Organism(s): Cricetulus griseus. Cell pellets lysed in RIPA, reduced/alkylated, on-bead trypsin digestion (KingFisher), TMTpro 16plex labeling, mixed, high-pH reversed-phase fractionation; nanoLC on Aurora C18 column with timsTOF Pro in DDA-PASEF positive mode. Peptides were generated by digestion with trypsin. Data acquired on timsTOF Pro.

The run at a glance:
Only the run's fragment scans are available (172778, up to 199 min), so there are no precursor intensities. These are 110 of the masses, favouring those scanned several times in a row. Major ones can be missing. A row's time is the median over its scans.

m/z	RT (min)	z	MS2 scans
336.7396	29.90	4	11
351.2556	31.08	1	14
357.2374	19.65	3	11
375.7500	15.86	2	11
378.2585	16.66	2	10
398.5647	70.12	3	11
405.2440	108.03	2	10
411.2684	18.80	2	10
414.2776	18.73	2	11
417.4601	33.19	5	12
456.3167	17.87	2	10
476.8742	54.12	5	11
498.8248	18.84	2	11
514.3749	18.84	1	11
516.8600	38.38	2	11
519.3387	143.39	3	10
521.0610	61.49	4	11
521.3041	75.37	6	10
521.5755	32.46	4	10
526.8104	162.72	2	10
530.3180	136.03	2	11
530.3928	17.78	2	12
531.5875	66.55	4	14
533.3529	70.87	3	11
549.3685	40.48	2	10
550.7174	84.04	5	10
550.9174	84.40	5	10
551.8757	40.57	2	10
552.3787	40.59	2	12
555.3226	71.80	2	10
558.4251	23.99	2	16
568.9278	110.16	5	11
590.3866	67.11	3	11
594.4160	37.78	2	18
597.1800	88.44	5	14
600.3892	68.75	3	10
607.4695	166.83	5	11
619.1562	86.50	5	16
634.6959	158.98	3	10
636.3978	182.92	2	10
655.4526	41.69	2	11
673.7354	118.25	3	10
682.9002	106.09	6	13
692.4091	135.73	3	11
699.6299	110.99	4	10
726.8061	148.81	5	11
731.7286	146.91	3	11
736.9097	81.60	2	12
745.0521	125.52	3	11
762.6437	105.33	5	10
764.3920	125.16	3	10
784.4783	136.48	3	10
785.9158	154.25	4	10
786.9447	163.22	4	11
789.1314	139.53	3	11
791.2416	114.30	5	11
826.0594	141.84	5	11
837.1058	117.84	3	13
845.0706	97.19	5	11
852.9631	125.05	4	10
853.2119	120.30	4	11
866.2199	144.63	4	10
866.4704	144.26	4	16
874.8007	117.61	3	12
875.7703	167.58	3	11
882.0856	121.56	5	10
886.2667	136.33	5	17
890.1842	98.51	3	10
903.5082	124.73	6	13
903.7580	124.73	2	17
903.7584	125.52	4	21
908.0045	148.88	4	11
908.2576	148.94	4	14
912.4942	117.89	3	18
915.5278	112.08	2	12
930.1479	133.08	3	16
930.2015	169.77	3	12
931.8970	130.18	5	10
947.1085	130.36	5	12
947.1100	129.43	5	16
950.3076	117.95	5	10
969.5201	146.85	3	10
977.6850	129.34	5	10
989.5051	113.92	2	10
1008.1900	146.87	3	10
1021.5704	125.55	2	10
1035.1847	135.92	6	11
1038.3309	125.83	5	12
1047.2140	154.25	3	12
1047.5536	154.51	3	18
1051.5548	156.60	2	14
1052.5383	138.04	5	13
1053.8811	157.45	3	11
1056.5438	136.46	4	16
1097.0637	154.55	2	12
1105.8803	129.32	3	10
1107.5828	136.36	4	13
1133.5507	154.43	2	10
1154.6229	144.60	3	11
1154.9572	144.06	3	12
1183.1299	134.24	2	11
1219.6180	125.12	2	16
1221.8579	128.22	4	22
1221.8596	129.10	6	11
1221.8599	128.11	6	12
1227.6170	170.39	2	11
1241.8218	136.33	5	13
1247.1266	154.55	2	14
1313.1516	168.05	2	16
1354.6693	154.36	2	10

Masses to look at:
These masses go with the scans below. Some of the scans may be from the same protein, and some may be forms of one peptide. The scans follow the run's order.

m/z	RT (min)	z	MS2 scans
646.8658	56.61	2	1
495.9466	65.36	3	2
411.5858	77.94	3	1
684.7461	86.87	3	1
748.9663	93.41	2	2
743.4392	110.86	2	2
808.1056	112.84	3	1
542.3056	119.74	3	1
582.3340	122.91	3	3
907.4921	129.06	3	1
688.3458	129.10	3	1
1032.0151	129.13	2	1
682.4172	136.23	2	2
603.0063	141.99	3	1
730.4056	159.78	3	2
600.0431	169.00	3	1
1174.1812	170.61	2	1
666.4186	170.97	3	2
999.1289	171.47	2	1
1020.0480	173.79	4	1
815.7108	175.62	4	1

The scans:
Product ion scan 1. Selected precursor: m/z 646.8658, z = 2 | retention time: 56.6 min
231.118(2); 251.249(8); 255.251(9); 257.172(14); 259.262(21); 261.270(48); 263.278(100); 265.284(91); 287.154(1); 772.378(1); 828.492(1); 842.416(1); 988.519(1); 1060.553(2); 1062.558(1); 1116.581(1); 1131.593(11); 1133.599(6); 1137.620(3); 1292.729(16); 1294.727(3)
Annotated peaks: nothing assigned
Best match: unknown

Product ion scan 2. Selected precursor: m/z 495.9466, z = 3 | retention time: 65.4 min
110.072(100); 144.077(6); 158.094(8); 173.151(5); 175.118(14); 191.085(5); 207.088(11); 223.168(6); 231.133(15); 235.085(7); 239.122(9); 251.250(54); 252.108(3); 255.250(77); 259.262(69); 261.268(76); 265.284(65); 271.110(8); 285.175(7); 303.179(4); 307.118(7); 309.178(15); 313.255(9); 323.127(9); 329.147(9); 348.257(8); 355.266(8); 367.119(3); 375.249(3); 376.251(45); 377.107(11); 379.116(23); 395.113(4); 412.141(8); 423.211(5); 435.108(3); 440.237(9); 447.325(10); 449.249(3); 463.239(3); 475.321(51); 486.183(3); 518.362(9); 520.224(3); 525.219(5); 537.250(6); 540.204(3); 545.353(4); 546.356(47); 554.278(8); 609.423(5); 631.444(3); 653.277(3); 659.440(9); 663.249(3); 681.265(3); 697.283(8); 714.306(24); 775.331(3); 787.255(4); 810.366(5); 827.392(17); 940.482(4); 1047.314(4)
Annotated peaks:
m/z 175.118: y1
m/z 303.179: y2
m/z 440.237: y3
m/z 554.278: y4
m/z 714.306: y5
m/z 827.392: y6
m/z 940.482: y7
m/z 376.251: b1
m/z 475.321: b2
m/z 546.356: b3
m/z 659.440: b4
m/z 158.094: y1-NH3
m/z 423.211: y3-NH3
m/z 537.250: y4-NH3
m/z 697.283: y5-NH3
m/z 810.366: y6-NH3
m/z 348.257: a1
m/z 447.325: a2
m/z 518.362: a3
m/z 631.444: a4
m/z 412.141: internal-C[Carbamidomethyl]NH
m/z 525.219: internal-LC[Carbamidomethyl]NH
m/z 110.072: H immonium
Best match: [TMTpro]-AVAILC[Carbamidomethyl]NHQR
Confidence in the match: 0.99
Protein: DNA topoisomerase 1 (TOP1, Q07050)

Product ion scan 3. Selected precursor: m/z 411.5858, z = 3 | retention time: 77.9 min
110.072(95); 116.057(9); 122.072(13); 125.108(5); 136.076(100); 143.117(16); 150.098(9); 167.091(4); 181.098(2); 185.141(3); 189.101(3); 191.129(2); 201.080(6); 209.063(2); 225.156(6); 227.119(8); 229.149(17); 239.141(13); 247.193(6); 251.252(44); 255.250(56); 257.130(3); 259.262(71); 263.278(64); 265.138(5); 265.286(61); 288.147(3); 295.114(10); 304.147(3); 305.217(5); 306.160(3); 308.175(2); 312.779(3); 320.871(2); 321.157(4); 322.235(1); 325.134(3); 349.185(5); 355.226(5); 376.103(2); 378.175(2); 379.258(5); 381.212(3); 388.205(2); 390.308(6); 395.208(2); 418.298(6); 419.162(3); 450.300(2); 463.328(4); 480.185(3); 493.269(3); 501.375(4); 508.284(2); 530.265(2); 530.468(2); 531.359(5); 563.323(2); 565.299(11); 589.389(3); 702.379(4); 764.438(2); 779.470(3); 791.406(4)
Annotated peaks:
m/z 395.208: y3
m/z 508.284: y4
m/z 565.299: y5
m/z 702.379: y6
m/z 418.298: b1
m/z 321.157: y2-NH3
m/z 378.175: y3-NH3
m/z 390.308: a1
m/z 110.072: H immonium
m/z 136.076: Y immonium
Best match: [TMTpro]-LIHGLGYR
Confidence in the match: 0.45
Also possible: something unlisted (0.55)
Protein: hyaluronoglucosaminidase (H671_3g8843, A0A061IFA6), if the peptide is right

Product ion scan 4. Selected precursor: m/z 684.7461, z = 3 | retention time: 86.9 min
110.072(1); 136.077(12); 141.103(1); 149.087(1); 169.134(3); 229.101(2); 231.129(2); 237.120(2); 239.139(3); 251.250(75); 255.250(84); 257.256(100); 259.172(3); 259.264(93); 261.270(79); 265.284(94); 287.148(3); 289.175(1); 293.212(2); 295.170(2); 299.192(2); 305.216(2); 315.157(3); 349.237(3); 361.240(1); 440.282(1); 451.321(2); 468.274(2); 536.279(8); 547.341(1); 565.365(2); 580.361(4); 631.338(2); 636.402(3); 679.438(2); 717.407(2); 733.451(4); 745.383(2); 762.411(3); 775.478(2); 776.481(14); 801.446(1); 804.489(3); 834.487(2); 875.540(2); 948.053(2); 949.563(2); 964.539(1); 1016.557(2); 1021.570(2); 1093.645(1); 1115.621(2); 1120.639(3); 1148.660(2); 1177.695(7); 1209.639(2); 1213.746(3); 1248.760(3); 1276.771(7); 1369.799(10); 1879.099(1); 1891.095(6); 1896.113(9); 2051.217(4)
Annotated peaks:
m/z 451.321: y1
m/z 580.361: y2
m/z 679.438: y3
m/z 776.481: y4
m/z 875.540: y5
m/z 468.274: b1
m/z 631.338: b2
m/z 745.383: b3
m/z 1177.695: b4
m/z 1276.771: b5
m/z 440.282: a1
m/z 1248.760: a5
m/z 136.077: Y immonium
m/z 305.216: whole tag
Best match: [TMTpro]-YYNK[TMTpro]VPVEK[TMTpro]
Confidence in the match: 0.90
Protein: DNA topoisomerase 1 (TOP1, Q07050)

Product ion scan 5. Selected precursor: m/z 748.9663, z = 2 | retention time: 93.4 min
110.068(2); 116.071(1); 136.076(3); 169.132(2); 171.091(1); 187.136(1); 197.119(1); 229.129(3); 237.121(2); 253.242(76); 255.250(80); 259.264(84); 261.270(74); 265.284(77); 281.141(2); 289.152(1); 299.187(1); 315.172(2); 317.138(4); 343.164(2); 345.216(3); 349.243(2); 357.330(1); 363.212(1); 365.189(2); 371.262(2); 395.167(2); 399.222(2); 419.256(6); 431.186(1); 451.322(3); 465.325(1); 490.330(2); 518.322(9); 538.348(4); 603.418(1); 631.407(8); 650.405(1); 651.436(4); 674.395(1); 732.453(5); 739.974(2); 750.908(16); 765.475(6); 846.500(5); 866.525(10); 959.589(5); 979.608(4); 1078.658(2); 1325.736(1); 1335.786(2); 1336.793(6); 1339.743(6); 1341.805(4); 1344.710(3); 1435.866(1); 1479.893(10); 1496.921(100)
Annotated peaks:
m/z 451.322: y1
m/z 538.348: y2
m/z 651.436: y3
m/z 765.475: y4
m/z 866.525: y5
m/z 979.608: y6
m/z 1078.658: y7
m/z 419.256: b1
m/z 518.322: b2
m/z 631.407: b3
m/z 732.453: b4
m/z 846.500: b5
m/z 959.589: b6
m/z 490.330: a2
m/z 603.418: a3
m/z 739.974: precursor-H2O^2+
m/z 1496.921: precursor
Best match: [TMTpro]-NVITNLSK[TMTpro]
Confidence in the match: 0.90
Protein: DNA topoisomerase 1 (TOP1, Q07050)

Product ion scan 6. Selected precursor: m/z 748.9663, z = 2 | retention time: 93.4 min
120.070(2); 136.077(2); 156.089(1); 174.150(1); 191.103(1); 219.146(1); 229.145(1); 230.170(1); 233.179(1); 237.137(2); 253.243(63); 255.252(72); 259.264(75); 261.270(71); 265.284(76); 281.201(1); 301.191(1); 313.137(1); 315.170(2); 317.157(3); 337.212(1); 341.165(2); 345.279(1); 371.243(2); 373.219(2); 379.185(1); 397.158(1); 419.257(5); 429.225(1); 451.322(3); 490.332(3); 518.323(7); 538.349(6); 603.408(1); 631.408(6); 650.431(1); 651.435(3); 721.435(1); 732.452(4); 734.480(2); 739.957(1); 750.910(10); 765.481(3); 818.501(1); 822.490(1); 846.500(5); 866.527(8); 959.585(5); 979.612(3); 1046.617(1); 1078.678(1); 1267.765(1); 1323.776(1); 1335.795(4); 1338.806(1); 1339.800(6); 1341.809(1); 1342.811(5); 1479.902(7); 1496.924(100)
Same precursor as scan 5 and at about the same time. Shared peaks include scan 5's b6, y1, y2, y3, y4, y5, y6 and y7.
Annotated peaks:
m/z 451.322: y1
m/z 538.349: y2
m/z 651.435: y3
m/z 765.481: y4
m/z 866.527: y5
m/z 979.612: y6
m/z 1078.678: y7
m/z 419.257: b1
m/z 518.323: b2
m/z 631.408: b3
m/z 732.452: b4
m/z 846.500: b5
m/z 959.585: b6
m/z 1046.617: b7
m/z 490.332: a2
m/z 603.408: a3
m/z 818.501: a5
m/z 739.957: precursor-H2O^2+
m/z 1496.924: precursor
Best match: [TMTpro]-NVITNLSK[TMTpro]
Confidence in the match: 0.90
Protein: DNA topoisomerase 1 (TOP1, Q07050)

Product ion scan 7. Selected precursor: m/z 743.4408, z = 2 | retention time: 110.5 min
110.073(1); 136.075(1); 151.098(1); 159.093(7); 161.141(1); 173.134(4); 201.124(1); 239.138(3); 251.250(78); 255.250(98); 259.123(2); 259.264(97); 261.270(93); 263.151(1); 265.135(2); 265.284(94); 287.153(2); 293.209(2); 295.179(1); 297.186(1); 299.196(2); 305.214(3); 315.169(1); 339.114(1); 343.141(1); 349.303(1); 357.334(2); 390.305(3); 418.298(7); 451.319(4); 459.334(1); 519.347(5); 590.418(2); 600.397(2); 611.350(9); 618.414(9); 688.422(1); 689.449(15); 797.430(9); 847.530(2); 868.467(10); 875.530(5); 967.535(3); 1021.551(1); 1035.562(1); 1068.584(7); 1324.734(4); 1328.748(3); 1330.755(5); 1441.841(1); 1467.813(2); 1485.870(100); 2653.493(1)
Annotated peaks:
m/z 451.319: y1
m/z 611.350: y2
m/z 797.430: y3
m/z 868.467: y4
m/z 967.535: y5
m/z 1068.584: y6
m/z 418.298: b1
m/z 519.347: b2
m/z 618.414: b3
m/z 689.449: b4
m/z 875.530: b5
m/z 1035.562: b6
m/z 390.305: a1
m/z 590.418: a3
m/z 847.530: a5
m/z 1485.870: precursor
m/z 159.093: W immonium
m/z 305.214: whole tag
Best match: [TMTpro]-ITVAWC[Carbamidomethyl]K[TMTpro]
Confidence in the match: 0.90
Protein: DNA topoisomerase 1 (TOP1, Q07050)

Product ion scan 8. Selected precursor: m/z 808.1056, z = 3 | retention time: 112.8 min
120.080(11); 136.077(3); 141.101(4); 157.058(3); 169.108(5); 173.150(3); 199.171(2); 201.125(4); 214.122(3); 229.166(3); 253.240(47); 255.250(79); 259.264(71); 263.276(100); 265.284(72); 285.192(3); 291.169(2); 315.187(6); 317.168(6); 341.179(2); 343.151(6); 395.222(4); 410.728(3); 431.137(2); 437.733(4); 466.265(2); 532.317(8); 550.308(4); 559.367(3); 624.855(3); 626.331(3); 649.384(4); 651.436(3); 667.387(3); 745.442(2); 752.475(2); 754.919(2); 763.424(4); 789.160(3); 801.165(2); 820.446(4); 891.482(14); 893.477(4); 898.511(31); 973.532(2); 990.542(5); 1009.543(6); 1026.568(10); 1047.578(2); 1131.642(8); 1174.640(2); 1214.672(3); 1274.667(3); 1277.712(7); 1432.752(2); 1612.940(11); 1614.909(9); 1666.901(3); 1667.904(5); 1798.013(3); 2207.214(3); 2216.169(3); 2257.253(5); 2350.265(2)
Annotated peaks:
m/z 898.511: y8
m/z 1026.568: y9
m/z 1274.667: y11
m/z 1432.752: y13
m/z 550.308: b3
m/z 649.384: b4
m/z 763.424: b5
m/z 820.446: b6
m/z 891.482: b7
m/z 990.542: b8
m/z 1047.578: b9
m/z 1009.543: y9-NH3
m/z 973.532: b8-NH3
m/z 120.080: F immonium
Best match: [TMTpro]-SGTVNGAVGTTFQPQNTLLGR
Confidence in the match: 0.99
Protein: Metastasis-associated protein MTA3 isoform X2 (Mta3, A0A9J7G1J6)

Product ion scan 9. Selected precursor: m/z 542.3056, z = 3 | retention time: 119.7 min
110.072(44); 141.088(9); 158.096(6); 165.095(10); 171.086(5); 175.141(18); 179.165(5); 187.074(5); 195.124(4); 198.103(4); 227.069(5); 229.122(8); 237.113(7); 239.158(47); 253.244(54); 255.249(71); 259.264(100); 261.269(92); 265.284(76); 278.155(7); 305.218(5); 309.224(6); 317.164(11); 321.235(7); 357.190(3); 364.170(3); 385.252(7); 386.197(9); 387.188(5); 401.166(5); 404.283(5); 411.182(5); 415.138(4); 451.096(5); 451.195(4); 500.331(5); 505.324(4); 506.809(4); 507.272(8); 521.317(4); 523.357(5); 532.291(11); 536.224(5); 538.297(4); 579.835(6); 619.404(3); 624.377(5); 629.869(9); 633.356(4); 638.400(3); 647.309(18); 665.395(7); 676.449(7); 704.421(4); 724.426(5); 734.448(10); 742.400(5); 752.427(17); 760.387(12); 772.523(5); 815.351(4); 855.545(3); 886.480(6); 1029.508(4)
Annotated peaks:
m/z 532.291: y5
m/z 647.309: y6
m/z 760.387: y7
m/z 404.283: b1
m/z 665.395: b3
m/z 752.427: b4
m/z 357.190: y3-NH3
m/z 523.357: a2
Best match: [TMTpro]-VFNSIIDASAQR
Confidence in the match: 0.90
Protein: Exportin-6 (Xpo6, A0A8C2M0R9)

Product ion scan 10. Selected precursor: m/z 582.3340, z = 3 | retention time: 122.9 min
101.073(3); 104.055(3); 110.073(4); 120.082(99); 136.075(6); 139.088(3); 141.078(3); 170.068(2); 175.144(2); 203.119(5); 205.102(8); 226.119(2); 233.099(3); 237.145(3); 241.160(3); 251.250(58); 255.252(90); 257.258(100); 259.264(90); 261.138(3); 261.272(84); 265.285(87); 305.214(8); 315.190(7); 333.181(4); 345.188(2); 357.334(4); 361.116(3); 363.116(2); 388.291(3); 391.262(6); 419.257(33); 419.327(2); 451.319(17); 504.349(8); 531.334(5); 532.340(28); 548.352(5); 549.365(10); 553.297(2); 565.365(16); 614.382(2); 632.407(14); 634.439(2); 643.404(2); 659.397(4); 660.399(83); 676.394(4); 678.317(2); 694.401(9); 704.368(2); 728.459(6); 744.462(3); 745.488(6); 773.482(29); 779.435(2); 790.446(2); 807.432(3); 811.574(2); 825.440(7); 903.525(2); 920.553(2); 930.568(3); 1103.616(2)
Annotated peaks:
m/z 451.319: y1
m/z 565.365: y2
m/z 694.401: y3
m/z 825.440: y4
m/z 419.257: b1
m/z 532.340: b2
m/z 660.399: b3
m/z 773.482: b4
m/z 920.553: b5
m/z 676.394: y3-H2O
m/z 807.432: y4-H2O
m/z 903.525: b5-NH3
m/z 391.262: a1
m/z 504.349: a2
m/z 632.407: a3
m/z 745.488: a4
m/z 120.082: F immonium
m/z 305.214: whole tag
Best match: [TMTpro]-NLQLFMENK[TMTpro]
Confidence in the match: 0.99
Protein: DNA topoisomerase 1 (TOP1, Q07050)

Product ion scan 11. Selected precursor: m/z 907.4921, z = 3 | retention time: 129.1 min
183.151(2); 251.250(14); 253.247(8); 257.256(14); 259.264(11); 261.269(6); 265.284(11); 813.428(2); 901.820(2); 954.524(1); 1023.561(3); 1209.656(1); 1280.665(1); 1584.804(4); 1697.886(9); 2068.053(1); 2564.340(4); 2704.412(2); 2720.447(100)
Annotated peaks:
m/z 813.428: y4
m/z 1023.561: y6
m/z 1209.656: b7
m/z 1584.804: b11
m/z 1697.886: b12
m/z 954.524: b14^2+
m/z 2068.053: b15
m/z 2720.447: precursor
Best match: [TMTpro]-IDRYTQQGFGNLPIC[Carbamidomethyl]MAK[TMTpro]
Confidence in the match: 0.90
Protein: Monofunctional C1-tetrahydrofolate synthase, mitochondrial (Mthfd1l, G3GU10)

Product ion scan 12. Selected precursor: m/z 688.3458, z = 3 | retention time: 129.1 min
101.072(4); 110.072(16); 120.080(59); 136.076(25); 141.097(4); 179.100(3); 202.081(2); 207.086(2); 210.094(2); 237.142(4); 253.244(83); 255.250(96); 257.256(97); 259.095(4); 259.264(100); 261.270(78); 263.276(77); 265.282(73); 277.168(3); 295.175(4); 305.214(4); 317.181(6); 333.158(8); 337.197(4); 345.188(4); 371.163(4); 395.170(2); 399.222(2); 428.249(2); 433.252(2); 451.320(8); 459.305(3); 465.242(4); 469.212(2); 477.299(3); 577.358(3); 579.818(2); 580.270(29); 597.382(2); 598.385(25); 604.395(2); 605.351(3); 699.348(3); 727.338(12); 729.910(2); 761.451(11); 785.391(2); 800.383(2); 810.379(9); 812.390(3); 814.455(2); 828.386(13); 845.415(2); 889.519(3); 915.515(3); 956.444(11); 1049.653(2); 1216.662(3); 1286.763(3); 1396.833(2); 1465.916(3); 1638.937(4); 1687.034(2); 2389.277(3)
Annotated peaks:
m/z 451.320: y1
m/z 598.385: y2
m/z 761.451: y3
m/z 889.519: y4
m/z 465.242: b1
m/z 580.270: b2
m/z 727.338: b3
m/z 828.386: b4
m/z 956.444: b5
m/z 810.379: b4-H2O
m/z 699.348: a3
m/z 101.072: Q immonium
m/z 120.080: F immonium
m/z 136.076: Y immonium
m/z 305.214: whole tag
Best match: [TMTpro]-C[Carbamidomethyl]DFTQMSQYFK[TMTpro]
Confidence in the match: 0.99
Protein: DNA topoisomerase 1 (TOP1, Q07050)

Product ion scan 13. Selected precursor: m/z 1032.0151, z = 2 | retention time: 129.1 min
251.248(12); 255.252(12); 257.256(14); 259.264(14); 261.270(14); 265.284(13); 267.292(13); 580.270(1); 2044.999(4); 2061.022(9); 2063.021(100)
Annotated peaks:
m/z 580.270: b2
m/z 2063.021: precursor
Best match: [TMTpro]-C[Carbamidomethyl]DFTQMSQYFK[TMTpro]
Confidence in the match: 0.60
Also possible: something unlisted (0.40)
Protein: DNA topoisomerase 1 (TOP1, Q07050), if the peptide is right

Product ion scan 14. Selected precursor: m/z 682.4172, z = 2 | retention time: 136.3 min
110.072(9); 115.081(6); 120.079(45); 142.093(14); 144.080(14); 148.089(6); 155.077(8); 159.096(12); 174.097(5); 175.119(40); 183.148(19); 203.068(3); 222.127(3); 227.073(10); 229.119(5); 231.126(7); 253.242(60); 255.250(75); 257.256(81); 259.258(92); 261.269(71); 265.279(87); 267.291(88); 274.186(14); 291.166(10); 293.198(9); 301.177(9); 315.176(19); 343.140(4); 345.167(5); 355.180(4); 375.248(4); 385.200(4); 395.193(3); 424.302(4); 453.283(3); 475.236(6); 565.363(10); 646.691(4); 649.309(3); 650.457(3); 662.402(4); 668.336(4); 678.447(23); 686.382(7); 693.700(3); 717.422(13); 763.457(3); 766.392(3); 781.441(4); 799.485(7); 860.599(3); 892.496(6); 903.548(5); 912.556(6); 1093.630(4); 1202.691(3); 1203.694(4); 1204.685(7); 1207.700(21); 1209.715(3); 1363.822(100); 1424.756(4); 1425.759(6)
Annotated peaks:
m/z 175.119: y1
m/z 274.186: y2
m/z 686.382: y6
m/z 912.556: y8
m/z 565.363: b2
m/z 678.447: b3
m/z 650.457: a3
m/z 1363.822: precursor
m/z 120.079: F immonium
Best match: [TMTpro]-FILPISDVR
Confidence in the match: 0.50
Also possible: something unlisted (0.50)
Protein: Monofunctional C1-tetrahydrofolate synthase, mitochondrial (Mthfd1l, G3GU10), if the peptide is right

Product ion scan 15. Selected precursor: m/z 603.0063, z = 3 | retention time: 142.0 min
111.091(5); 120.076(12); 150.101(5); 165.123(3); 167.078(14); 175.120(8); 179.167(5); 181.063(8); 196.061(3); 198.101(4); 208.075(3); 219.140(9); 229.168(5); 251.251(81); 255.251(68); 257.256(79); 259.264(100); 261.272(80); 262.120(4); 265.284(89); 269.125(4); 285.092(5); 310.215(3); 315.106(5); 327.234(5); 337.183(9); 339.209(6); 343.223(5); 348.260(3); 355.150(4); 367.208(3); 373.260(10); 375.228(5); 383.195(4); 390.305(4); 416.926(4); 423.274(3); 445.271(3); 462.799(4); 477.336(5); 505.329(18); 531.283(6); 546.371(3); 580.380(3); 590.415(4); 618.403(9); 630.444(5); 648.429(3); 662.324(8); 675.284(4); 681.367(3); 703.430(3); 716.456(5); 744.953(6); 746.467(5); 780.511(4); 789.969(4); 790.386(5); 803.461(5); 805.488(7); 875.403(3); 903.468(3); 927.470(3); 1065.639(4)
Annotated peaks:
m/z 175.120: y1
m/z 531.283: y4
m/z 662.324: y5
m/z 790.386: y6
m/z 903.468: y7
m/z 505.329: b2
m/z 618.403: b3
m/z 746.467: b4
m/z 477.336: a2
m/z 590.415: a3
Best match: [TMTpro]-SLLQGTIQMIQDR
Confidence in the match: 0.90
Protein: hyaluronoglucosaminidase (H671_3g8843, A0A061IFA6)

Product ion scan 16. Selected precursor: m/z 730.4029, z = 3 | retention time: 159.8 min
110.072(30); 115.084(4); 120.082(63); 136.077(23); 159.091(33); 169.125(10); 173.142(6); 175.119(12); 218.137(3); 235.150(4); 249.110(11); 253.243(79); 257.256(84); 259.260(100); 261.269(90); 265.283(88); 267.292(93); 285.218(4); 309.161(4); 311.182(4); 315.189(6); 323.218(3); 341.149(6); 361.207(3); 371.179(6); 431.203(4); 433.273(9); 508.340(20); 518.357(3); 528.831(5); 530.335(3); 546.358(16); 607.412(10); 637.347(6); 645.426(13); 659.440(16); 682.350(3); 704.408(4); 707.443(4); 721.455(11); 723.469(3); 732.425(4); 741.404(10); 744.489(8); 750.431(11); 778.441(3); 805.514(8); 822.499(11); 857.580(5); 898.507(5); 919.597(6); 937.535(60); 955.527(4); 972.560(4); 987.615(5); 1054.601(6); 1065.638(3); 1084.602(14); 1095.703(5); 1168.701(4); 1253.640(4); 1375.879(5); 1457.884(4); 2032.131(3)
Annotated peaks:
m/z 508.340: y2
m/z 607.412: y3
m/z 721.455: y4
m/z 433.273: b1
m/z 546.358: b2
m/z 659.440: b3
m/z 822.499: b4
m/z 937.535: b5
m/z 1084.602: b6
m/z 518.357: a2
m/z 120.082: F immonium
m/z 136.077: Y immonium
m/z 159.091: W immonium
Best match: [TMTpro]-QLLYDFPWTNVGK[TMTpro]
Confidence in the match: 0.90
Protein: FERM domain-containing protein 6 (I79_020216, G3I9G9)

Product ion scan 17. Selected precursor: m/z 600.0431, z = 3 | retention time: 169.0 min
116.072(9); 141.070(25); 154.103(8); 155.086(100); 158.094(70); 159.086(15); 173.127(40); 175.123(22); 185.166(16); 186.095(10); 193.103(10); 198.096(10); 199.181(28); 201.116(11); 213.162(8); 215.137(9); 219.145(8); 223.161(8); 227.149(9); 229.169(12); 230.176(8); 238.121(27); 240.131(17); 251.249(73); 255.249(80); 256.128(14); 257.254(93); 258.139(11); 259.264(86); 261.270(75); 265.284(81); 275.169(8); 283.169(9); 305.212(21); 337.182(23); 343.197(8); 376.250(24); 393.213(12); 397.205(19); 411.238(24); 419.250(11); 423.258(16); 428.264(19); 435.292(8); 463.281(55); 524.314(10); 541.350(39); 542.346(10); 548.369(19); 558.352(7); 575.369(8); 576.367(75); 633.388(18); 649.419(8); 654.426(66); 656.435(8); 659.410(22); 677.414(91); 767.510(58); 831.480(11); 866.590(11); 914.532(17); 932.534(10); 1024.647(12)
Annotated peaks: nothing assigned
Best match: none found

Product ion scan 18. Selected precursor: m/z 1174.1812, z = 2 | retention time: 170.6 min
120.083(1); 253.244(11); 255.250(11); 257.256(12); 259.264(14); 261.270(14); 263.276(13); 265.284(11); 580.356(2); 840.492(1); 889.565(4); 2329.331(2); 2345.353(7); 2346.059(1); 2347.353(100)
Annotated peaks:
m/z 580.356: y2
m/z 889.565: y5
m/z 840.492: b4
m/z 2347.353: precursor
m/z 120.083: F immonium
Best match: [TMTpro]-FQFLYDVQLPIVEK[TMTpro]
Confidence in the match: 0.60
Also possible: something unlisted (0.40)
Protein: Monofunctional C1-tetrahydrofolate synthase, mitochondrial (Mthfd1l, G3GU10), if the peptide is right

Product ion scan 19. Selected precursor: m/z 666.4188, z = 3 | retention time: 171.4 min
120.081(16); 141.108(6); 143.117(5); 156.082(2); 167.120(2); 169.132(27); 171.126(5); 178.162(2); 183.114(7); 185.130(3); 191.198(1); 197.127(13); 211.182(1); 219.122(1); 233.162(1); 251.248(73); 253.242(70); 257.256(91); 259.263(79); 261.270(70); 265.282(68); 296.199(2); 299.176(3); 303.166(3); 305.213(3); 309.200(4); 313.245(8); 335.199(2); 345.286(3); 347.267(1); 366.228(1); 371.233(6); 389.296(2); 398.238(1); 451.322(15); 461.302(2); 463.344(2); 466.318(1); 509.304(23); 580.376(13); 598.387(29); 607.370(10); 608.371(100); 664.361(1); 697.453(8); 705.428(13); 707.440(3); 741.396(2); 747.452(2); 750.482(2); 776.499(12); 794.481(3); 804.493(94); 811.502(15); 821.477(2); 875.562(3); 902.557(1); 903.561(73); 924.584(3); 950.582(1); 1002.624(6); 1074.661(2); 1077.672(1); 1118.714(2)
Annotated peaks:
m/z 451.322: y1
m/z 598.387: y2
m/z 697.453: y3
m/z 811.502: y4
m/z 924.584: y5
m/z 509.304: b2
m/z 608.371: b3
m/z 705.428: b4
m/z 804.493: b5
m/z 903.561: b6
m/z 1002.624: b7
m/z 794.481: y4-NH3
m/z 1077.672: y7-NH3
m/z 580.376: a3
m/z 776.499: a5
m/z 875.562: a6
m/z 169.132: internal-VP-CO
m/z 185.130: internal-AL
m/z 197.127: internal-VP
m/z 296.199: internal-VPV
m/z 398.238: internal-VALN
m/z 120.081: F immonium
m/z 305.213: whole tag
Best match: [TMTpro]-FGVPVVVALNVFK[TMTpro]
Confidence in the match: 0.99
Protein: Monofunctional C1-tetrahydrofolate synthase, mitochondrial (Mthfd1l, G3GU10)

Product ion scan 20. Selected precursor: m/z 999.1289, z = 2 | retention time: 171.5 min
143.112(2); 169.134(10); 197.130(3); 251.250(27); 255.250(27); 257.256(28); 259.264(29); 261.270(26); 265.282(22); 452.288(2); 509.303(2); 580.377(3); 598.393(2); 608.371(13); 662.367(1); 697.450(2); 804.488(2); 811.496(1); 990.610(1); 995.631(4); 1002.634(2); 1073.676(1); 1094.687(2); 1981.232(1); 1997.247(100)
Same neutral mass as scan 19, at another charge and at about the same time. The peaks in common include that scan's b2, b3, b5, b7, y2, y3 and y4.
Annotated peaks:
m/z 598.393: y2
m/z 697.450: y3
m/z 811.496: y4
m/z 995.631: y6
m/z 1094.687: y7
m/z 452.288: b1
m/z 509.303: b2
m/z 608.371: b3
m/z 804.488: b5
m/z 1002.634: b7
m/z 1073.676: b8
m/z 580.377: a3
m/z 990.610: precursor-NH3^2+
m/z 1997.247: precursor
Best match: [TMTpro]-FGVPVVVALNVFK[TMTpro]
Confidence in the match: 0.90
Protein: Monofunctional C1-tetrahydrofolate synthase, mitochondrial (Mthfd1l, G3GU10)

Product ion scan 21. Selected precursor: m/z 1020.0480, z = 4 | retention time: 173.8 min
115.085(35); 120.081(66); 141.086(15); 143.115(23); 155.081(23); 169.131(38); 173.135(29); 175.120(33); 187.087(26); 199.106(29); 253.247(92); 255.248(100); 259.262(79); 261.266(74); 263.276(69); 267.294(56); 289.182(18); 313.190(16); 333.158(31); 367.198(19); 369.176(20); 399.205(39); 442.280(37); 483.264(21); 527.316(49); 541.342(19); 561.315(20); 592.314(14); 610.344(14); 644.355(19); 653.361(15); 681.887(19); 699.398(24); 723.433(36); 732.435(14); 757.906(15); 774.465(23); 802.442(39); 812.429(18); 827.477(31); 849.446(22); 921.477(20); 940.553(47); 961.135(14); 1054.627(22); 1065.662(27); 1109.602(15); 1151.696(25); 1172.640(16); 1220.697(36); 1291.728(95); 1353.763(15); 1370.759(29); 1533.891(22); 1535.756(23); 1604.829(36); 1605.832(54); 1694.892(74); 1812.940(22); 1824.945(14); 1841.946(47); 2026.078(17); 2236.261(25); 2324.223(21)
Annotated peaks:
m/z 175.120: y1
m/z 442.280: y4
m/z 541.342: y5
m/z 827.477: y8
m/z 940.553: y9
m/z 527.316: y10^2+
m/z 2236.261: y22
m/z 723.433: b4
m/z 561.315: b8^2+
m/z 1220.697: b9
m/z 1291.728: b10
m/z 681.887: b11^2+
m/z 812.429: b13^2+
m/z 1694.892: b14
m/z 1841.946: b15
m/z 921.477: b15^2+
m/z 2026.078: b17
m/z 2324.223: b20
m/z 1109.602: y22-H2O^2+
m/z 1605.832: b13-H2O
m/z 369.176: internal-APEA
m/z 120.081: F immonium
Best match: [TMTpro]-LHPAPEATVAATC[Carbamidomethyl]AFPSVQAAVDSTVQILQSAVPVAR
Confidence in the match: 0.90
Protein: Probable D-lactate dehydrogenase, mitochondrial (I79_018428, G3I4P5)

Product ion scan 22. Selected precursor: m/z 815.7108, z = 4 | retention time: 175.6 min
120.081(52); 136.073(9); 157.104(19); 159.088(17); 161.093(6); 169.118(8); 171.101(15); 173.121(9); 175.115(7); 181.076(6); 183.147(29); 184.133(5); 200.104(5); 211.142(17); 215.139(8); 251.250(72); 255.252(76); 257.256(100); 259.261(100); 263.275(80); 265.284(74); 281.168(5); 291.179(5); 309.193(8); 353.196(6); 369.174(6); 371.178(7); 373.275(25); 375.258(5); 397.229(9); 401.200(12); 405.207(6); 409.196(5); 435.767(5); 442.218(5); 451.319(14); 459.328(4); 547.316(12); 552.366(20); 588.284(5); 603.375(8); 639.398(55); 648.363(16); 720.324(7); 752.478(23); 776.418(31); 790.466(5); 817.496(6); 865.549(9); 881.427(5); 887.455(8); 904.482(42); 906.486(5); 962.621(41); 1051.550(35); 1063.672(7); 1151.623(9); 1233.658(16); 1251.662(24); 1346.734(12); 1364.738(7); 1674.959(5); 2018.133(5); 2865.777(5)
Annotated peaks:
m/z 451.319: y1
m/z 552.366: y2
m/z 639.398: y3
m/z 752.478: y4
m/z 962.621: y6
m/z 1063.672: y7
m/z 547.316: b2
m/z 648.363: b3
m/z 776.418: b4
m/z 904.482: b5
m/z 1051.550: b6
m/z 1251.662: b8
m/z 1364.738: b9
m/z 887.455: b5-NH3
m/z 1233.658: b8-H2O
m/z 1346.734: b9-H2O
m/z 401.200: internal-DAIT
m/z 120.081: F immonium
Best match: [TMTpro]-QNTQQFVTLISTTMDAITPLISTK[TMTpro]
Confidence in the match: 0.99
Protein: Exportin-6 (Xpo6, A0A8C2M0R9)

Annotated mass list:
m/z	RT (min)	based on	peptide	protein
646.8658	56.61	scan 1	unlabelled	-
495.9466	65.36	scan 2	[TMTpro]-AVAILC[Carbamidomethyl]NHQR	TOP1
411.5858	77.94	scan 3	[TMTpro]-LIHGLGYR (only a guess)	hyaluronoglucosaminidase (A0A061IFA6), if the peptide is right
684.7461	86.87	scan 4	[TMTpro]-YYNK[TMTpro]VPVEK[TMTpro]	TOP1
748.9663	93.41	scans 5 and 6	[TMTpro]-NVITNLSK[TMTpro]	TOP1
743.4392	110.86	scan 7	[TMTpro]-ITVAWC[Carbamidomethyl]K[TMTpro]	TOP1
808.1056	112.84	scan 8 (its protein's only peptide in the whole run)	[TMTpro]-SGTVNGAVGTTFQPQNTLLGR	Mta3 (rests on one peptide)
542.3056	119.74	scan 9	[TMTpro]-VFNSIIDASAQR	Xpo6
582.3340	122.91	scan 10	[TMTpro]-NLQLFMENK[TMTpro]	TOP1
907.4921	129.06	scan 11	[TMTpro]-IDRYTQQGFGNLPIC[Carbamidomethyl]MAK[TMTpro]	Mthfd1l
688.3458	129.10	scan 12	[TMTpro]-C[Carbamidomethyl]DFTQMSQYFK[TMTpro]	TOP1
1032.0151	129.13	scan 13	[TMTpro]-C[Carbamidomethyl]DFTQMSQYFK[TMTpro] (uncertain)	TOP1, if the peptide is right
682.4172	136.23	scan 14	[TMTpro]-FILPISDVR (uncertain)	Mthfd1l, if the peptide is right
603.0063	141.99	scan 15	[TMTpro]-SLLQGTIQMIQDR	hyaluronoglucosaminidase (A0A061IFA6)
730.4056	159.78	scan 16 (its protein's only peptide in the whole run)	[TMTpro]-QLLYDFPWTNVGK[TMTpro]	FERM domain-containing protein 6 (G3I9G9) (rests on one peptide)
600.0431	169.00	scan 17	unlabelled	-
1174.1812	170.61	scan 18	[TMTpro]-FQFLYDVQLPIVEK[TMTpro] (uncertain)	Mthfd1l, if the peptide is right
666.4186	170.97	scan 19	[TMTpro]-FGVPVVVALNVFK[TMTpro]	Mthfd1l
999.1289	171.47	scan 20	[TMTpro]-FGVPVVVALNVFK[TMTpro]	Mthfd1l
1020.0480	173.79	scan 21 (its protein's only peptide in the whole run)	[TMTpro]-LHPAPEATVAATC[Carbamidomethyl]AFPSVQAAVDSTVQILQSAVPVAR	Probable D-lactate dehydrogenase, mitochondrial (G3I4P5) (rests on one peptide)
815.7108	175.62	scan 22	[TMTpro]-QNTQQFVTLISTTMDAITPLISTK[TMTpro]	Xpo6

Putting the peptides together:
- Scans 2, 4, 5, 6, 7, 10 and 12: 6 peptides of DNA topoisomerase 1 (TOP1, Q07050). These scans cover residues 294-312, 539-547, 552-560, 627-636 and 730-736 of its 767 residues. Scan 13 may belong here too.
- Scans 9 and 22: 2 peptides of Exportin-6 (Xpo6, A0A8C2M0R9). These scans cover residues 645-668 and 702-713 of its 1125 residues.
- Scans 11, 19 and 20: 2 peptides of Monofunctional C1-tetrahydrofolate synthase, mitochondrial (Mthfd1l, G3GU10). These scans cover residues 788-800 and 889-906 of its 975 residues. Scans 14 and 18 may belong here too.